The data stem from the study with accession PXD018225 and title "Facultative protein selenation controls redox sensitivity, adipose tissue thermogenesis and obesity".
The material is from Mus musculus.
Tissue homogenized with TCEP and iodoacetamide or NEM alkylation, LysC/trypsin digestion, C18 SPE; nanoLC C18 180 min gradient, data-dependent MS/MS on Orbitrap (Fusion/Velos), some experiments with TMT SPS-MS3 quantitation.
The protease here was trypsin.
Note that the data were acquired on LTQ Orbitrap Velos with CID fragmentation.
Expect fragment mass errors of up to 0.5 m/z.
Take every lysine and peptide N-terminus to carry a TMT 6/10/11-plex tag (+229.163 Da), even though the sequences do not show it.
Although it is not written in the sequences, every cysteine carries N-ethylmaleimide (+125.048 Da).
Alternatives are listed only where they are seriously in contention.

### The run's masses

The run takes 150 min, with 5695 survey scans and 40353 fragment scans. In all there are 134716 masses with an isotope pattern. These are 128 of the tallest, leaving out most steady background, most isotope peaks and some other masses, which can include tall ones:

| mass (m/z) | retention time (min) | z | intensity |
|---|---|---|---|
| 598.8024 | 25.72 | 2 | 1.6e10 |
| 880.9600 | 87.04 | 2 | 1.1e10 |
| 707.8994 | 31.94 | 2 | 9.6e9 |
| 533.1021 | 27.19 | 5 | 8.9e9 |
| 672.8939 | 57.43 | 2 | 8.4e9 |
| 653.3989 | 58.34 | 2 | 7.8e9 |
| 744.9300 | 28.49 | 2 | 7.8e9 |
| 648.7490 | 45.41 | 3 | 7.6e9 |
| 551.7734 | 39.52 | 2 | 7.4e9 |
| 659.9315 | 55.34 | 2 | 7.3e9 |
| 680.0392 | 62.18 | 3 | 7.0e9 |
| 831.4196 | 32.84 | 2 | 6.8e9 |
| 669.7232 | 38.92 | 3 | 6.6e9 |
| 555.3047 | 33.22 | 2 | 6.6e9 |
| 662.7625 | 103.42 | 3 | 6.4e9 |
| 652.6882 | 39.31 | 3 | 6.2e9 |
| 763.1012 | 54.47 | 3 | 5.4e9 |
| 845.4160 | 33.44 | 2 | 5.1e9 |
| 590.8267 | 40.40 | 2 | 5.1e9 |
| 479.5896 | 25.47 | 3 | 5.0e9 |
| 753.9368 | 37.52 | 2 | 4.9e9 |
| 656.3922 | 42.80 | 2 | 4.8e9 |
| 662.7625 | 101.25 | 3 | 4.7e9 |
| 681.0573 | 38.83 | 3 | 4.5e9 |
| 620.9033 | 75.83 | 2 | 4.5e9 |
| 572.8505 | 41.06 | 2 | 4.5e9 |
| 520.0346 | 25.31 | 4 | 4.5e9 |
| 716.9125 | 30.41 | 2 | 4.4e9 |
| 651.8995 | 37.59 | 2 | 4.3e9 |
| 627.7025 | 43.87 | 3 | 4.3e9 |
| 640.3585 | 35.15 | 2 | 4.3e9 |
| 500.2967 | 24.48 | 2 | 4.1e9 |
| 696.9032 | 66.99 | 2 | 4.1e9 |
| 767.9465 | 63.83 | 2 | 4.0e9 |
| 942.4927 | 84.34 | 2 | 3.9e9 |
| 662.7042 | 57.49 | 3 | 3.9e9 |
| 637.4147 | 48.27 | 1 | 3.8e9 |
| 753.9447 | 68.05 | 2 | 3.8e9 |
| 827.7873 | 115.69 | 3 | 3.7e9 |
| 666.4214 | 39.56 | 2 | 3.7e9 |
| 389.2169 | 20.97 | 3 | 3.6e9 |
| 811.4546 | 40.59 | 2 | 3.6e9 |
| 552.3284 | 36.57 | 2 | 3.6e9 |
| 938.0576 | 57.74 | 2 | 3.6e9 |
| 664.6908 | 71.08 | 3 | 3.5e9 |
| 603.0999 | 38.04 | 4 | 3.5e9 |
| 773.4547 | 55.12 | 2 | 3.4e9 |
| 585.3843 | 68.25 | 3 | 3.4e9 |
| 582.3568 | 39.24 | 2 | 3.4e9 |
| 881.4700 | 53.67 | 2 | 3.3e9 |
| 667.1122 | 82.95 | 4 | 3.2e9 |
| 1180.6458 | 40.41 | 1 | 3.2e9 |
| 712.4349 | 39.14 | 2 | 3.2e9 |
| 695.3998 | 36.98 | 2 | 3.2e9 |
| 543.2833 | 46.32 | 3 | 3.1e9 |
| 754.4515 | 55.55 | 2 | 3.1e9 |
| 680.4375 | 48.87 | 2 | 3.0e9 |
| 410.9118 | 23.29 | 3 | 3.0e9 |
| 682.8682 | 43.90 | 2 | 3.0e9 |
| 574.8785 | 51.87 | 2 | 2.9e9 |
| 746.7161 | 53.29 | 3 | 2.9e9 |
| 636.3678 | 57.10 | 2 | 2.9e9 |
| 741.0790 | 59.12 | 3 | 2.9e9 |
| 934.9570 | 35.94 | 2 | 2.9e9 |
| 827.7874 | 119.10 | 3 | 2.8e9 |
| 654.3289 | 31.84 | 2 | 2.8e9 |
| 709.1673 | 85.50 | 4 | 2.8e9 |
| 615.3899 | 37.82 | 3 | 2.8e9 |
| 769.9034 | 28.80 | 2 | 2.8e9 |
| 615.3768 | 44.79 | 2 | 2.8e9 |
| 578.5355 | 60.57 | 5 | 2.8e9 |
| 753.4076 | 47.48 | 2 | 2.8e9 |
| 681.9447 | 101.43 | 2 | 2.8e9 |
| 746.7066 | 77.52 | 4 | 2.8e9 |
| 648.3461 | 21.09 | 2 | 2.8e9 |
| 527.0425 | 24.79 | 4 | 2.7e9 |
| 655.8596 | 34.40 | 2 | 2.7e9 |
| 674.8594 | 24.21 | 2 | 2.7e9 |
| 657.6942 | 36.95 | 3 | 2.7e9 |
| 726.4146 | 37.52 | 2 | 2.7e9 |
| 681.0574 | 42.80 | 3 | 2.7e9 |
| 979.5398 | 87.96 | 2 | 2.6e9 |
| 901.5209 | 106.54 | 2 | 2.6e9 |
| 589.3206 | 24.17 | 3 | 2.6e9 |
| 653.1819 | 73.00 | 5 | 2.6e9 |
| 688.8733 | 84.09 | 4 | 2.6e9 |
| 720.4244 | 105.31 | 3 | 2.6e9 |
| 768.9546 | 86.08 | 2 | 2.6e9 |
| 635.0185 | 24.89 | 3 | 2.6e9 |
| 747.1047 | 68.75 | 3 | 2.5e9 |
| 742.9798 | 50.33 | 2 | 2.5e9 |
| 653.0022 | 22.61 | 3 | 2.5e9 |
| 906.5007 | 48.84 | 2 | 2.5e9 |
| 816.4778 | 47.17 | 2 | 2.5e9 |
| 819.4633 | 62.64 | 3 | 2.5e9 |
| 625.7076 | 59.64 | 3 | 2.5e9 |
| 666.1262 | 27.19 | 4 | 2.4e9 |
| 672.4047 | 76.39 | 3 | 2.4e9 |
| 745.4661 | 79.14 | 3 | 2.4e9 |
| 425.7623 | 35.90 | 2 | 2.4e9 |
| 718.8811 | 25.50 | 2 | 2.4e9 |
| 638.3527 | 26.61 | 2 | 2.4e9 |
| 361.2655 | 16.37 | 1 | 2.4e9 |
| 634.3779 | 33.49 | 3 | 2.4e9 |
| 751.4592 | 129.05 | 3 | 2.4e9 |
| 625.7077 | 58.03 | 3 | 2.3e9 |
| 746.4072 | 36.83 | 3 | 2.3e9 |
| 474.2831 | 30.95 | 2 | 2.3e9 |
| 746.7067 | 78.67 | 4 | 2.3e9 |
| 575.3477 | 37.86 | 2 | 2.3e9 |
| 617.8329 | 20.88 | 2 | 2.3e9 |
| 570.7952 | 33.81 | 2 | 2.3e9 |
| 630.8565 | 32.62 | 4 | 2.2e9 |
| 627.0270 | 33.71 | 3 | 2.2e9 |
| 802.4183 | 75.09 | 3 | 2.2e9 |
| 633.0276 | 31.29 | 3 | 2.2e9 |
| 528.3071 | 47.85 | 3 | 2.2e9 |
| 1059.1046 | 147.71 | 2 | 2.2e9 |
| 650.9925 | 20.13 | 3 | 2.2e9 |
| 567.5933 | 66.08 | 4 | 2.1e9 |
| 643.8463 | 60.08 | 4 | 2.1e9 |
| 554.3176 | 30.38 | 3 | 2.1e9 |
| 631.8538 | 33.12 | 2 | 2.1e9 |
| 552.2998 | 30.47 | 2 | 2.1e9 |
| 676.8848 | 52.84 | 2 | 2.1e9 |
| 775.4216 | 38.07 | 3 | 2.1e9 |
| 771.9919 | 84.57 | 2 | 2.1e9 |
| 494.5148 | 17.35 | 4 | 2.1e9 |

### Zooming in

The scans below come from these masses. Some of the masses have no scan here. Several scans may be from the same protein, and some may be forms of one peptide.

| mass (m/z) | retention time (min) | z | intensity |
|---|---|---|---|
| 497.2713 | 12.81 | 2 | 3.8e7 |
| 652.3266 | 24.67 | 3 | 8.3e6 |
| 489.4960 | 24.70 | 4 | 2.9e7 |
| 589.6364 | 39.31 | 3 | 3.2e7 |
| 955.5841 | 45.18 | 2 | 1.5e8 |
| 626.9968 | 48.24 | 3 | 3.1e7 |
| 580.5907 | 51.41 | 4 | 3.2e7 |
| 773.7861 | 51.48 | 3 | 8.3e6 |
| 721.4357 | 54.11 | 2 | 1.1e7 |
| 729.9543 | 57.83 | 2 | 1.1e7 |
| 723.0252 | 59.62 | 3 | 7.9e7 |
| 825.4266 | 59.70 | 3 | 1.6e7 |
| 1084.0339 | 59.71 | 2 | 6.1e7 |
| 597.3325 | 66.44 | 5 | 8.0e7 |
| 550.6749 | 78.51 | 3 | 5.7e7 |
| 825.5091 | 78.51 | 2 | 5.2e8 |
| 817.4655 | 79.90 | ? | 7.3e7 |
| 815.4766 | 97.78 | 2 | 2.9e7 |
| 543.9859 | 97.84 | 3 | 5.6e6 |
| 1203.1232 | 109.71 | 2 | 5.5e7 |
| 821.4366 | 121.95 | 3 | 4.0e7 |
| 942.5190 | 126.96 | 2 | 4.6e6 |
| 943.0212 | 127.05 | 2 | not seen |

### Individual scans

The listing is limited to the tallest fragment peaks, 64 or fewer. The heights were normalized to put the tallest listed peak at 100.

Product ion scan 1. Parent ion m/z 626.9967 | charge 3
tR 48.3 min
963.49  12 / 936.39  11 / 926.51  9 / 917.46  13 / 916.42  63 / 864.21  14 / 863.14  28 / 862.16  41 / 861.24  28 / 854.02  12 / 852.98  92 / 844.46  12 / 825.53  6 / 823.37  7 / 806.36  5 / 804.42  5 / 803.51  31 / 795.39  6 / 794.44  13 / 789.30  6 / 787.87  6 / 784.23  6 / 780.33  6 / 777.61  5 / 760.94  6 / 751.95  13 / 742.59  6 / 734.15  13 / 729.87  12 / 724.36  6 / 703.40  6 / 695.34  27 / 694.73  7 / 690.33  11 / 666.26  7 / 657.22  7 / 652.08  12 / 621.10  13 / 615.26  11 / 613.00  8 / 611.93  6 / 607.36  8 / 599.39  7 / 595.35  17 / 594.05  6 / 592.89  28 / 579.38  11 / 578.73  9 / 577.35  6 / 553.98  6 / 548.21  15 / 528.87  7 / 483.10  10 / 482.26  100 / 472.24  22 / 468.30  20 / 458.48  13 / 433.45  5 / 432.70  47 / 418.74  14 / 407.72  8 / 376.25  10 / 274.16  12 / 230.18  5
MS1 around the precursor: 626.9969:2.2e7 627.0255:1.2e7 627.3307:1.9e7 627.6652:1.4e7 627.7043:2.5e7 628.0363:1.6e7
Fragment matches:
548.21,y5
695.34,y6
823.37,y7
936.39,y8
407.72,b4^2
472.24,b5^2
528.87,b6^2
592.89,b7^2
751.95,b10^2
852.98,b12^2
806.36,y7-NH3
482.26,b2-NH3
926.51,b5-NH3
621.10,precursor-H2O^3
483.10,b2-NH3 M+1
First choice: IRWEELQFGNSDR
Chance of being right: 0.99
Source protein: Atrial natriuretic peptide receptor 2 (Npr2, Q6VVW5)

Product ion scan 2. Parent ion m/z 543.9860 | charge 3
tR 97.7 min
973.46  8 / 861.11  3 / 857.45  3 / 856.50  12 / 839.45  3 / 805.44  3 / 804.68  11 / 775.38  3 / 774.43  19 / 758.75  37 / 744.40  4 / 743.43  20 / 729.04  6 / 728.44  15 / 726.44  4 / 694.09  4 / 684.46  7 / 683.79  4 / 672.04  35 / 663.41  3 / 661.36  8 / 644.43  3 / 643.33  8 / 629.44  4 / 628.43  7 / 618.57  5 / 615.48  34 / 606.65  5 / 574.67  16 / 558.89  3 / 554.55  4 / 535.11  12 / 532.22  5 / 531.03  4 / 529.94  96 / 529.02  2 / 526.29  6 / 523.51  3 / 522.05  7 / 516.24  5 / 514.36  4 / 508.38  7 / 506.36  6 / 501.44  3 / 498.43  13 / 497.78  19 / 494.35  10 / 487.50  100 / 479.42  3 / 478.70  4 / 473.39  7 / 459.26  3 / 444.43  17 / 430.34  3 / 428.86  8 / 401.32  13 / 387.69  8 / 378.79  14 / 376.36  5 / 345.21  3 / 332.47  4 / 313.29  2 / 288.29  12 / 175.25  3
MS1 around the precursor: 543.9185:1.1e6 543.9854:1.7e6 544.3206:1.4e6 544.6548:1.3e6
Fragment matches:
175.25,y1
288.29,y2
401.32,y3
514.36,y4
628.43,y5
743.43,y6
856.50,y7
428.86,y7^2
529.02,y9^2
473.39,b3
661.36,b5
774.43,b6
387.69,b6^2
444.43,b7^2
558.89,b9^2
615.48,b10^2
672.04,b11^2
728.44,b12^2
726.44,y6-NH3
643.33,b5-H2O
378.79,b6-H2O^2
644.43,b5-H2O M+1
744.40,y6 M+1
775.38,b6 M+1
857.45,y7 M+1
First choice: EGGTSILDNLLLR
Chance of being right: 0.99
Source protein: Atrial natriuretic peptide receptor 2 (Npr2, Q6VVW5)

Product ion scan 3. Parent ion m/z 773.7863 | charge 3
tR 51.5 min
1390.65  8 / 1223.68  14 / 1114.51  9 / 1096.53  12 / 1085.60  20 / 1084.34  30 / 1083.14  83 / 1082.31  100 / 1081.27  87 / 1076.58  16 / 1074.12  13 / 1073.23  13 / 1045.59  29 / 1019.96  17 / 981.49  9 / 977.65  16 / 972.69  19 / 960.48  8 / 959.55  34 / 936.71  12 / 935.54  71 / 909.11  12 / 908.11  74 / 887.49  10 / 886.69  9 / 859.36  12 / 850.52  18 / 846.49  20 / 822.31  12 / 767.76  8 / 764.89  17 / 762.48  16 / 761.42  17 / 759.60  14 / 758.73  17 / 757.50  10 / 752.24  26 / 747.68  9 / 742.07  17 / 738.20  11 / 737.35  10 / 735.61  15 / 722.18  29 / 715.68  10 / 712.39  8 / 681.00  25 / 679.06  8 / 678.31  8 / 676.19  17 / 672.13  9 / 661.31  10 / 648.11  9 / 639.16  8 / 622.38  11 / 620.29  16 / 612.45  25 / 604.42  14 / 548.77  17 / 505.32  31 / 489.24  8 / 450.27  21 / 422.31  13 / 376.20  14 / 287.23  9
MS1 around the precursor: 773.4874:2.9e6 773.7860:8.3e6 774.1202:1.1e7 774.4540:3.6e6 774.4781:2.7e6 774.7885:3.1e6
Fragment matches:
376.20,y1
505.32,y2
620.29,y3
977.65,y4
1076.58,y5
1223.68,y6
612.45,y6^2
681.00,y7^2
737.35,y8^2
887.49,y11^2
935.54,y12^2
287.23,b1
450.27,b2
846.49,b6
959.55,b7
1096.53,b8
622.38,b9^2
850.52,b11^2
908.11,b12^2
972.69,b13^2
757.50,b5-H2O
422.31,a2
548.77,b8^2 or y10^3
672.13,b10^2 or y7-H2O^2
767.76,precursor-H2O^3
960.48,b7 M+1
First choice: GYPEVALHFVKDEK
Chance of being right: 0.99
Source protein: Coatomer subunit alpha (Copa, Q8CIE6)

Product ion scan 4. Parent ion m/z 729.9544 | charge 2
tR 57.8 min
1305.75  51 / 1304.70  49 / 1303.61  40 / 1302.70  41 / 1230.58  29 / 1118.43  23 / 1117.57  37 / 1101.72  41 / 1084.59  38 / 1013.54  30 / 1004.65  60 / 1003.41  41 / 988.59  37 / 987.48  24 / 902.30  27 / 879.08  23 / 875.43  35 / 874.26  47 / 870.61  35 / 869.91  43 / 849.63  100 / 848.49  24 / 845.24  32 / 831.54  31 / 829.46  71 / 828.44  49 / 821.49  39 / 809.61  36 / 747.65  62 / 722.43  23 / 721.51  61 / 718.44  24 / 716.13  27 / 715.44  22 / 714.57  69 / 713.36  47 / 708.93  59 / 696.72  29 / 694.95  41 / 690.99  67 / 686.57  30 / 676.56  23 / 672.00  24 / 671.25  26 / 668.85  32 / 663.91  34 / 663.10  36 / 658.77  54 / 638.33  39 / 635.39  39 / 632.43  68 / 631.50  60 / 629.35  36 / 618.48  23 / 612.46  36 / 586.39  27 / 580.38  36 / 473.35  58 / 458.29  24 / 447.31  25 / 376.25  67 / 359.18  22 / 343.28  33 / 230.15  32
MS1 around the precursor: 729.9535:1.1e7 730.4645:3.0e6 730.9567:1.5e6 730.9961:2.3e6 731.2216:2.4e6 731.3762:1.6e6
Fragment matches:
376.25,y1
447.31,y2
631.50,y4
874.26,y6
987.48,y7
359.18,b1
713.36,b4
828.44,b5
First choice: ELLQDALAK
Chance of being right: 0.90
Source protein: Aldehyde dehydrogenase family 3 member B2 (Aldh3b2, E9Q3E1)

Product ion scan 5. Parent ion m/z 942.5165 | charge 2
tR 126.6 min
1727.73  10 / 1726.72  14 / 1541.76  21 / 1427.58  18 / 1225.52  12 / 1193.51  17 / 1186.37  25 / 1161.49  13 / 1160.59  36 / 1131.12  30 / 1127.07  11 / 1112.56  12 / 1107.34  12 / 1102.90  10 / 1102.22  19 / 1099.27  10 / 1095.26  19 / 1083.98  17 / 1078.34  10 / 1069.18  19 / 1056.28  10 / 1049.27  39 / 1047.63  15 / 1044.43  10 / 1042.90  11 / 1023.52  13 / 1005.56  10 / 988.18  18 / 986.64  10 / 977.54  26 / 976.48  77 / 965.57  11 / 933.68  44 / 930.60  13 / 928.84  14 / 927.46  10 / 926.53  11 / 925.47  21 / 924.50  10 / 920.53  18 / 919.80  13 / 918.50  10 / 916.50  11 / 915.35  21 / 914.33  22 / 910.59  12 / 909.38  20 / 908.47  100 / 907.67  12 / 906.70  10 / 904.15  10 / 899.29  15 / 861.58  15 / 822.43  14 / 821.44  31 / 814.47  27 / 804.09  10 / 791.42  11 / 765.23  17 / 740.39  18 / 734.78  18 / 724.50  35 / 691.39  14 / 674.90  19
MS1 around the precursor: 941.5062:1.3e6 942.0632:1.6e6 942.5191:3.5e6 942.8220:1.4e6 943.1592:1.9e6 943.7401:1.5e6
Fragment matches:
724.50,y6
908.47,y8
1023.52,y9
1193.51,y11
1427.58,y13
1541.76,y14
691.39,b4
861.58,b6
976.48,b7
1047.63,b8
1160.59,b9
933.68,precursor-H2O^2
909.38,y8 M+1
977.54,b7 M+1
1161.49,b9 M+1
First choice: LNSFGLDAIGPFFTR
Chance of being right: 0.99
Source protein: E3 ubiquitin-protein ligase TTC3 (Ttc3, O88196)

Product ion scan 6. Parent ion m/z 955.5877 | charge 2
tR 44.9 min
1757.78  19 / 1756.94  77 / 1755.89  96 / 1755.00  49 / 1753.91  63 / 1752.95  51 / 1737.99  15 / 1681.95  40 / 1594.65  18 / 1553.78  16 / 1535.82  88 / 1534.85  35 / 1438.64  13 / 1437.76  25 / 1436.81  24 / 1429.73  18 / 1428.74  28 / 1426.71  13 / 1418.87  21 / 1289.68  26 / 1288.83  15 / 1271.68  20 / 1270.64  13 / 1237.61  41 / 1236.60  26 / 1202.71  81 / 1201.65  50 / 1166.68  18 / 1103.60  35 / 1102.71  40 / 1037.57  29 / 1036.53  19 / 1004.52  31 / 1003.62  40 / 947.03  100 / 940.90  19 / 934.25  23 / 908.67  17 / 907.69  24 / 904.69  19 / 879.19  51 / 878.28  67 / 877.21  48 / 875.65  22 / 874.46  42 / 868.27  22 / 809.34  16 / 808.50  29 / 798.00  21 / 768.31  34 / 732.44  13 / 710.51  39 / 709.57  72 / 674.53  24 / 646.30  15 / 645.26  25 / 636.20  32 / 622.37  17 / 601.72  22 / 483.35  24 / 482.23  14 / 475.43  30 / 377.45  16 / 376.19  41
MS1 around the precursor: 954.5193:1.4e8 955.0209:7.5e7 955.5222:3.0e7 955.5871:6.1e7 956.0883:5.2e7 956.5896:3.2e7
Fragment matches:
376.19,y1
475.43,y2
622.37,y3
709.57,y4
808.50,y5
907.69,y6
1036.53,y7
1236.60,y9
674.53,b2
874.46,b4
1003.62,b5
1102.71,b6
1201.65,b7
1288.83,b8
1534.85,b10
1270.64,b8-H2O
1271.68,b8-NH3
1418.87,b9-NH3
710.51,y4 M+1
809.34,y5 M+1
875.65,b4 M+1
908.67,y6 M+1
1004.52,b5 M+1
1103.60,b6 M+1
First choice: SKAEEVVSFVK
Chance of being right: 0.99
Source protein: FUN14 domain-containing protein 2 (Fundc2, Q9D6K8)

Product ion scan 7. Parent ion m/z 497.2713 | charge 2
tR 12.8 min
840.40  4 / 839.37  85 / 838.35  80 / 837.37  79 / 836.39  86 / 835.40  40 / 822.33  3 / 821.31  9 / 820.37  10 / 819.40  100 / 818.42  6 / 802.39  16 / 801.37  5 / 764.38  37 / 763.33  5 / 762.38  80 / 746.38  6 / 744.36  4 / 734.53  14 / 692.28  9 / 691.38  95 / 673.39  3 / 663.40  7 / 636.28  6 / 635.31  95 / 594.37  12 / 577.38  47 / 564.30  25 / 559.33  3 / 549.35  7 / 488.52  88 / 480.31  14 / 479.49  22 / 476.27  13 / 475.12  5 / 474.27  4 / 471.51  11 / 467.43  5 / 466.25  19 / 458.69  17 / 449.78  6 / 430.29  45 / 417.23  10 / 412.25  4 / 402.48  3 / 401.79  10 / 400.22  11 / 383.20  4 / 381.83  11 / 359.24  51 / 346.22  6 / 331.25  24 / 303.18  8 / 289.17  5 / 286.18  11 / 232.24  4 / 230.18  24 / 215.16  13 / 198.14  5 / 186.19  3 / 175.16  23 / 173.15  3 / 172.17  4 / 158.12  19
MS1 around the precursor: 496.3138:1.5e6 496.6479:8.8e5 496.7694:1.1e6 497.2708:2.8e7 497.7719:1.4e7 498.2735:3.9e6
Fragment matches:
175.16,y1
232.24,y2
303.18,y3
417.23,y4
564.30,y5
635.31,y6
359.24,b1
430.29,b2
577.38,b3
691.38,b4
762.38,b5
819.40,b6
158.12,y1-NH3
215.16,y2-NH3
286.18,y3-NH3
400.22,y4-NH3
412.25,b2-H2O
559.33,b3-H2O
673.39,b4-H2O
744.36,b5-H2O
801.37,b6-H2O
802.39,b6-NH3
331.25,a1
549.35,a3
663.40,a4
488.52,precursor-H2O^2
636.28,y6 M+1
692.28,b4 M+1
763.33,b5 M+1
820.37,b6 M+1
First choice: EAFNAGR
Chance of being right: 0.99
Source protein: Aldehyde dehydrogenase family 3 member B2 (Aldh3b2, E9Q3E1)

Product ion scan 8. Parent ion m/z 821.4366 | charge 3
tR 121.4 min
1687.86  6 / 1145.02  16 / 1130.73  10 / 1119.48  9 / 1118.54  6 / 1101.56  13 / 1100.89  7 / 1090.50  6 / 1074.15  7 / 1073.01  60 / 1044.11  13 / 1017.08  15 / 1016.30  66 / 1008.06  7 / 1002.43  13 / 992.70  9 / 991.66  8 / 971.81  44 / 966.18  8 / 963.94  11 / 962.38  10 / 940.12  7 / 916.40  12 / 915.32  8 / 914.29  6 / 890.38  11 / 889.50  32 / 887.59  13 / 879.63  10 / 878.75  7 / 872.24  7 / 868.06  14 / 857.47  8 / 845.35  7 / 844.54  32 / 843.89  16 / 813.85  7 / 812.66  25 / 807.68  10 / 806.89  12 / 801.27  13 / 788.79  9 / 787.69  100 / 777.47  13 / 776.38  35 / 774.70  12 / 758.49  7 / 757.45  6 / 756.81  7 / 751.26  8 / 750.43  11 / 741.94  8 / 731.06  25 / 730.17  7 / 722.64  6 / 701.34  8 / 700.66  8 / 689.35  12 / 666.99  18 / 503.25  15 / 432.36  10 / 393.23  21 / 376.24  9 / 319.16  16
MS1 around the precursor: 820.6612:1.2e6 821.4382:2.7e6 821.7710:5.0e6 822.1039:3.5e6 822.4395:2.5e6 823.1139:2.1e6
Fragment matches:
319.16,y3
432.36,y4
503.25,y5
689.35,y6
776.38,y7
889.50,y8
1002.43,y9
1130.73,y10
393.23,b1
750.43,b4
1090.50,b7
666.99,b9^2
731.06,b10^2
787.69,b11^2
843.89,b12^2
887.59,b13^2
1016.30,b15^2
1073.01,b16^2
1101.56,b17^2
1145.02,b18^2
758.49,y7-H2O
971.81,b14-H2O^2
777.47,y7 M+1
890.38,y8 M+1
First choice: YPPYGPWNQQLISWAIGSR
Chance of being right: 0.99
Source protein: Aldehyde dehydrogenase family 3 member B2 (Aldh3b2, E9Q3E1)

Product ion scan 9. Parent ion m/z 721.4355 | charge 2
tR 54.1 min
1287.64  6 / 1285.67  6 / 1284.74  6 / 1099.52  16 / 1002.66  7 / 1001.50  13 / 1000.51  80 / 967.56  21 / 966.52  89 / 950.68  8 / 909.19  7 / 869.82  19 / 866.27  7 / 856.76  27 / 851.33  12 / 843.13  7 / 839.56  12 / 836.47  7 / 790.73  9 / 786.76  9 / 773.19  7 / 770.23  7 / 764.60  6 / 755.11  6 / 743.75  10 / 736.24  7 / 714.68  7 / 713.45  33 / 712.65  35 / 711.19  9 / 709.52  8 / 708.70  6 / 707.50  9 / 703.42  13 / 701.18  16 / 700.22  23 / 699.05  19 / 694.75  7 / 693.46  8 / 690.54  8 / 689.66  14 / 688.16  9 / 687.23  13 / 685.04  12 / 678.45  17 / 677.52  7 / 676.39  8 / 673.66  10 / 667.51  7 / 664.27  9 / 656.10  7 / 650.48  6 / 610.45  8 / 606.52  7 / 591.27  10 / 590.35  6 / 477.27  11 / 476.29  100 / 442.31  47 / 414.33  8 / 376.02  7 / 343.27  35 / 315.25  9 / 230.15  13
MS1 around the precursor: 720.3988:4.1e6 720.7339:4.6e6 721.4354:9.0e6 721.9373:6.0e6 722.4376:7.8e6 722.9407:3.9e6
Fragment matches:
476.29,y4
591.27,y5
1000.51,y9
1099.52,y10
343.27,b1
442.31,b2
610.45,b4
966.52,b7
315.25,a1
414.33,a2
712.65,precursor-H2O^2
477.27,y4 M+1
967.56,b7 M+1
1001.50,y9 M+1
First choice: LVPALQN[+0.9840]SITR
Chance of being right: 0.95
Source protein: Aldehyde dehydrogenase family 3 member B2 (Aldh3b2, E9Q3E1)

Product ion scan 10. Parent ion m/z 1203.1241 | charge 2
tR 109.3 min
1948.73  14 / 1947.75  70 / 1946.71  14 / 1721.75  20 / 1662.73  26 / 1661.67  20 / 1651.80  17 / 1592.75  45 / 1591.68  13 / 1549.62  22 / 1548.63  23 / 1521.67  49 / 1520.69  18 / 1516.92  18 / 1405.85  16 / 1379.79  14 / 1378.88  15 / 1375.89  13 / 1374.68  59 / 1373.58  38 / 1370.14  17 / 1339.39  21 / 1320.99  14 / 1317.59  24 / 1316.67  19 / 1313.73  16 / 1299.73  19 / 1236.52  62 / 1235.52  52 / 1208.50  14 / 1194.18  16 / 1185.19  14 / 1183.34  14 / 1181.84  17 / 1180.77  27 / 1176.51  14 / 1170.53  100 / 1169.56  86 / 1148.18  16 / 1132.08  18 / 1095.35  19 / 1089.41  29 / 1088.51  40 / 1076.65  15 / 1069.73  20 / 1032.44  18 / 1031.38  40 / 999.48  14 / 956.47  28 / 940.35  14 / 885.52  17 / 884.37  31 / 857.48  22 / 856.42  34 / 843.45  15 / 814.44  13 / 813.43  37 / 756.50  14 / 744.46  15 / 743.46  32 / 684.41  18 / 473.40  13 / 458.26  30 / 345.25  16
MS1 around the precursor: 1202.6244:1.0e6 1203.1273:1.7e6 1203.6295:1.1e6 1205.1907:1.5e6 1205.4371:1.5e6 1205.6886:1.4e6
Fragment matches:
743.46,y6
856.42,y7
1169.56,y10
1316.67,y11
1373.58,y12
1520.69,y13
1591.68,y14
345.25,b1
458.26,b2
684.41,b4
813.43,b5
884.37,b6
1031.38,b7
1088.51,b8
1235.52,b9
1548.63,b12
1661.67,b13
744.46,y6 M+1
814.44,b5 M+1
857.48,y7 M+1
885.52,b6 M+1
1032.44,b7 M+1
1089.41,b8 M+1
1549.62,b12 M+1
First choice: DLPEEAFGFPSELPLETQR as its M+1 isotope
Chance of being right: 0.95
Source protein: Sulfate transporter (Slc26a2, Q62273)

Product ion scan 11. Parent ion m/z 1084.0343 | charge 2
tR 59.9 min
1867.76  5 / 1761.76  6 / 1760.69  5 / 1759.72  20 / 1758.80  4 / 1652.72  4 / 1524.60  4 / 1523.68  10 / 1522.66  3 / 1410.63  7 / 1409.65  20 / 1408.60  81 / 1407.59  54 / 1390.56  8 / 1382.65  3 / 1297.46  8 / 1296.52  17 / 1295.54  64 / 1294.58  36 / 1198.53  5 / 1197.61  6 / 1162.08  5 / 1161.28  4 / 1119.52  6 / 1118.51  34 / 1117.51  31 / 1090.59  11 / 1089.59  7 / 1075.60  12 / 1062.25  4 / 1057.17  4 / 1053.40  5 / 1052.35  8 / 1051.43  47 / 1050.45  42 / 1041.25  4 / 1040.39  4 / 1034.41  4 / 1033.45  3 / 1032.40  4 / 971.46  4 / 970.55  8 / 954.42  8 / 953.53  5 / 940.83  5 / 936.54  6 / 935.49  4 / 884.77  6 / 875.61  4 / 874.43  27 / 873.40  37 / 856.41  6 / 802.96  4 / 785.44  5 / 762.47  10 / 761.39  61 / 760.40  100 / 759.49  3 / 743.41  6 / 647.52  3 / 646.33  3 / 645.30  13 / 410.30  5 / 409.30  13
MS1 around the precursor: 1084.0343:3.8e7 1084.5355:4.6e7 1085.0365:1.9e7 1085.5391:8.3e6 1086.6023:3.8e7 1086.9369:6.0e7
Fragment matches:
409.30,y3
785.44,y7
1050.45,y10
1294.58,y12
1407.59,y13
1522.66,y14
645.30,b4
760.40,b5
873.40,b6
970.55,b7
1117.51,b8
1382.65,b11
1758.80,b15
935.49,y9-H2O
1032.40,y10-H2O
1390.56,y13-NH3
743.41,b5-NH3
1089.59,a8
646.33,b4 M+1
761.39,b5 M+1
971.46,b7 M+1
First choice: ANTEDLPFPPASSSDSFR
Chance of being right: 0.99
Source protein: Phosphatidylserine decarboxylase proenzyme, mitochondrial (Pisd, Q8BSF4)

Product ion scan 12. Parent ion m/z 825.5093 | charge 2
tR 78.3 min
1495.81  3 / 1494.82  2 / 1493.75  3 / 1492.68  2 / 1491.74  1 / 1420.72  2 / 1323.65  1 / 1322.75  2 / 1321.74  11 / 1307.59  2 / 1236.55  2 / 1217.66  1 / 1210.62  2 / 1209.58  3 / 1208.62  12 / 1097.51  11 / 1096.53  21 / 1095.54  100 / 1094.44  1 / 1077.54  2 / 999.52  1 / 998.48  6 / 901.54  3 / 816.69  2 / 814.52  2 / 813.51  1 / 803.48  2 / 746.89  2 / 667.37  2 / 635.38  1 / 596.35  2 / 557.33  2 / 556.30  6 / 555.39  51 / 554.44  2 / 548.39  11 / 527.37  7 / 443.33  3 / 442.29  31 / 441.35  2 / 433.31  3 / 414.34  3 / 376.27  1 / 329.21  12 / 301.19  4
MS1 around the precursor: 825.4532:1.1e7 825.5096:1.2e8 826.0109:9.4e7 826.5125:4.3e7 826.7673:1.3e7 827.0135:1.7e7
Fragment matches:
376.27,y1
433.31,y2
596.35,y3
667.37,y4
901.54,y6
998.48,y7
1095.54,y8
548.39,y8^2
1208.62,y9
1321.74,y10
329.21,b1
442.29,b2
555.39,b3
1217.66,b9
1077.54,y8-H2O
301.19,a1
414.34,a2
527.37,a3
443.33,b2 M+1
556.30,b3 M+1
999.52,y7 M+1
1096.53,y8 M+1
1209.58,y9 M+1
1322.75,y10 M+1
First choice: VIIPPSFAYGK
Chance of being right: 0.99
Source protein: Peptidyl-prolyl cis-trans isomerase FKBP7 (Fkbp7, O54998)

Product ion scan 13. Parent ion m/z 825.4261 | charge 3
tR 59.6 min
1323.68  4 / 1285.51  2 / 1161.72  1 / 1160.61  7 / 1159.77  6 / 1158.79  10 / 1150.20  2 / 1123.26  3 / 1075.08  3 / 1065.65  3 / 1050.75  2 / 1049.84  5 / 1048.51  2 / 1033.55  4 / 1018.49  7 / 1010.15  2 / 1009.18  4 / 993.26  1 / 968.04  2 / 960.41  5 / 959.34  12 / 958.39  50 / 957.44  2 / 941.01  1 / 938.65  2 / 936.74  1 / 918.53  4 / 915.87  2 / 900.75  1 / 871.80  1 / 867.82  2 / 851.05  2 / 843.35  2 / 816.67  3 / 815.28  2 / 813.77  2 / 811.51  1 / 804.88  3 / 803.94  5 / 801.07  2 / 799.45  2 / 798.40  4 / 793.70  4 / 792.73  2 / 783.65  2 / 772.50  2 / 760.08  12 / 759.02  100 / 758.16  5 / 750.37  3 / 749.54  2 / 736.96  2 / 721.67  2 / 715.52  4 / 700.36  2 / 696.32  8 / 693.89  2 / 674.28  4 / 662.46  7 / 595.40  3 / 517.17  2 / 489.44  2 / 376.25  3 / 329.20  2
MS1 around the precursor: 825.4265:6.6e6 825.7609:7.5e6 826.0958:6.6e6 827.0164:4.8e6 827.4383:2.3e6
Fragment matches:
376.25,y1
674.28,y4
1033.55,y7
595.40,y8^2
759.02,y11^2
816.67,y12^2
915.87,y14^2
1009.18,y15^2
958.39,b5
1285.51,b8
918.53,y6-H2O
959.34,b5 M+1
First choice: CWAQDPTERPDFGQIK
Chance of being right: 0.99
Source protein: Atrial natriuretic peptide receptor 2 (Npr2, Q6VVW5)

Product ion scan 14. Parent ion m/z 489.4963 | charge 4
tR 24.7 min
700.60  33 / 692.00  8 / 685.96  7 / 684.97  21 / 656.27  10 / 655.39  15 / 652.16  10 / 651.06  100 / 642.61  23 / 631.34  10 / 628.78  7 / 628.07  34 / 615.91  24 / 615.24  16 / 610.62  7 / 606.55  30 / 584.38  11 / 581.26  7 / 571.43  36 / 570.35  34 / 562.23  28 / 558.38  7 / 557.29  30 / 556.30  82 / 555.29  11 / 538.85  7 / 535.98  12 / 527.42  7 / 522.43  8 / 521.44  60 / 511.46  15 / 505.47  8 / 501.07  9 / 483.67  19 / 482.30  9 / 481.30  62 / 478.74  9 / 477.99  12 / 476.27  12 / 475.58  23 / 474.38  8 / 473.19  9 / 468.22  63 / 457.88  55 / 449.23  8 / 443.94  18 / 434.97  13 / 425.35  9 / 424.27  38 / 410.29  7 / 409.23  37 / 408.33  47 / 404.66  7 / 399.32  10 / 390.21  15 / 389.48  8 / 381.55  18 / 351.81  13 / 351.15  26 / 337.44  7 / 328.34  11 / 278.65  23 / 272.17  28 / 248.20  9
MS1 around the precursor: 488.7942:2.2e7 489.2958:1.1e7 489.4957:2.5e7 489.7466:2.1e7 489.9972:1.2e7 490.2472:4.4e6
Fragment matches:
272.17,y2
556.30,y4
655.39,y5
477.99,y7^2
521.44,y8^2
628.07,y10^2
684.97,y11^2
424.27,b2
408.33,b5^2
457.88,b6^2
615.24,b8^2
651.06,b9^2
700.60,b10^2
425.35,b2 M+1
557.29,y4 M+1
First choice: GHYNNVSCAVFHPR
Chance of being right: 0.99
Source protein: Coatomer subunit alpha (Copa, Q8CIE6)

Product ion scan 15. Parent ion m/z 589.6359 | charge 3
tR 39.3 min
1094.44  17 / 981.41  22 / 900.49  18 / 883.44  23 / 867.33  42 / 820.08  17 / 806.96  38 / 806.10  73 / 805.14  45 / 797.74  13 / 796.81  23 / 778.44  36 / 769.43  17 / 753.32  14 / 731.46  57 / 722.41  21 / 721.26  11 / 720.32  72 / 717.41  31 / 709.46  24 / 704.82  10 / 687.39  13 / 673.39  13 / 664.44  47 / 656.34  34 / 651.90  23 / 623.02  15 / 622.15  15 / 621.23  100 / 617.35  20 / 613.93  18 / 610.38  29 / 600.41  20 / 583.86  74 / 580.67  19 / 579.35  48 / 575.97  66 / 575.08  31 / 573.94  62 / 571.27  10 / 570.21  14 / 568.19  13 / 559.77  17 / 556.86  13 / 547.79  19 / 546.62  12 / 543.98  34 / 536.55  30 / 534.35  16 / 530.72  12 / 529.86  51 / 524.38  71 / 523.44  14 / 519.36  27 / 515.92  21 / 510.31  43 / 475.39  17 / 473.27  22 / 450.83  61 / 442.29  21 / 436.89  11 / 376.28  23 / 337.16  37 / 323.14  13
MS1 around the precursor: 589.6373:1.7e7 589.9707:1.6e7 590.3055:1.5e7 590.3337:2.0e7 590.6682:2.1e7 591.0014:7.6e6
Fragment matches:
534.35,y3
621.23,y4
720.32,y5
867.33,y6
981.41,y7
1094.44,y8
547.79,y8^2
673.39,b4
337.16,b4^2
900.49,b6
450.83,b6^2
524.38,b7^2
573.94,b8^2
617.35,b9^2
731.46,b10^2
796.81,b11^2
769.43,b5-NH3
722.41,b10-H2O^2
583.86,precursor-H2O^3
622.15,y4 M+1
721.26,y5 M+1
First choice: RTGELNFVSCMR
Chance of being right: 0.99
Source protein: Ester hydrolase C11orf54 homolog (Q91V76)

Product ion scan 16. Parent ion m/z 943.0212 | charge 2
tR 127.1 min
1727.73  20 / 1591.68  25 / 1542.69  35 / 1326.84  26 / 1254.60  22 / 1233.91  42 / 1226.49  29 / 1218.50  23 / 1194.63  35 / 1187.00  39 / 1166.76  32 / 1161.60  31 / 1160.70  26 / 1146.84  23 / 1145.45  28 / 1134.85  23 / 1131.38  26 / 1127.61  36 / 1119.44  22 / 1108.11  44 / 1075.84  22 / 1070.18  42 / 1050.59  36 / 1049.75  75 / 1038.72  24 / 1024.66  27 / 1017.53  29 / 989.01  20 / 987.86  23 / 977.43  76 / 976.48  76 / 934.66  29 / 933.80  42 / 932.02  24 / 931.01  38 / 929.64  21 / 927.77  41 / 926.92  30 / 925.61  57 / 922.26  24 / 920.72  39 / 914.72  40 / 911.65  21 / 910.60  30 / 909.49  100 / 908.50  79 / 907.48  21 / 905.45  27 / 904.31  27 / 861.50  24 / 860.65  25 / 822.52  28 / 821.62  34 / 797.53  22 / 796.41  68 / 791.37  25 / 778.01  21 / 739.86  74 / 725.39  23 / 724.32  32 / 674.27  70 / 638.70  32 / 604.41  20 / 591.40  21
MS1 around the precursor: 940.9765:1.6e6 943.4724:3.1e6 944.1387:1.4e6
Fragment matches: nothing assigned
First choice: none found

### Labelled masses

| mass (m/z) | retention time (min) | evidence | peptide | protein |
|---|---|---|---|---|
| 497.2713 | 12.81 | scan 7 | EAFNAGR | Aldh3b2 |
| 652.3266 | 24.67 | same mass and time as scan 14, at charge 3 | GHYNNVSCAVFHPR | Copa |
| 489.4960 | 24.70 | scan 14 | GHYNNVSCAVFHPR | Copa |
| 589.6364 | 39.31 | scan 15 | RTGELNFVSCMR | Ester hydrolase C11orf54 homolog (Q91V76) |
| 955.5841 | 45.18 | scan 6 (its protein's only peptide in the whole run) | SKAEEVVSFVK | Fundc2 (rests on one peptide) |
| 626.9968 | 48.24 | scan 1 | IRWEELQFGNSDR | Npr2 |
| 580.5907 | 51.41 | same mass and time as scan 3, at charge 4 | GYPEVALHFVKDEK | Copa |
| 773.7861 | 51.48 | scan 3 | GYPEVALHFVKDEK | Copa |
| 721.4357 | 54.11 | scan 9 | LVPALQN[+0.9840]SITR | Aldh3b2 |
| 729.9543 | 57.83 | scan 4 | ELLQDALAK | Aldh3b2 |
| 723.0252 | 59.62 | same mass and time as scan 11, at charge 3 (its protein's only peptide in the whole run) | ANTEDLPFPPASSSDSFR | Pisd (rests on one peptide) |
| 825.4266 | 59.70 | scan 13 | CWAQDPTERPDFGQIK | Npr2 |
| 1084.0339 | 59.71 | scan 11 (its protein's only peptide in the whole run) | ANTEDLPFPPASSSDSFR | Pisd (rests on one peptide) |
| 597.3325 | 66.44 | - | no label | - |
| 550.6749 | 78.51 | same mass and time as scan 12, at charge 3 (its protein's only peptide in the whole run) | VIIPPSFAYGK | Fkbp7 (rests on one peptide) |
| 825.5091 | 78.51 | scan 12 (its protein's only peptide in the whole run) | VIIPPSFAYGK | Fkbp7 (rests on one peptide) |
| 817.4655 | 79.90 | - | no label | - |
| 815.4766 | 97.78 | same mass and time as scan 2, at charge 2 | EGGTSILDNLLLR | Npr2 |
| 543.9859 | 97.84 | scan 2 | EGGTSILDNLLLR | Npr2 |
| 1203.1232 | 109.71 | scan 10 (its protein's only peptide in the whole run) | DLPEEAFGFPSELPLETQR as its M+1 isotope | Slc26a2 (rests on one peptide) |
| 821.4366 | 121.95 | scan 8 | YPPYGPWNQQLISWAIGSR | Aldh3b2 |
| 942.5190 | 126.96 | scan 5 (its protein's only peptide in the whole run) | LNSFGLDAIGPFFTR | Ttc3 (rests on one peptide) |
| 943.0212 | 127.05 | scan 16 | no label | - |

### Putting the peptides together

- Scans 1, 2 and 13: 3 peptides of Atrial natriuretic peptide receptor 2 (Npr2, Q6VVW5). These scans cover residues 494-506, 768-783 and 792-804 of its 1047 residues.
- Scans 3 and 14: 2 peptides of Coatomer subunit alpha (Copa, Q8CIE6). These scans cover residues 247-260 and 633-646 of its 1224 residues.
- Scans 4, 7, 8 and 9: 4 peptides of Aldehyde dehydrogenase family 3 member B2 (Aldh3b2, E9Q3E1). These scans cover residues 26-32, 55-63, 273-283 and 456-474 of its 479 residues.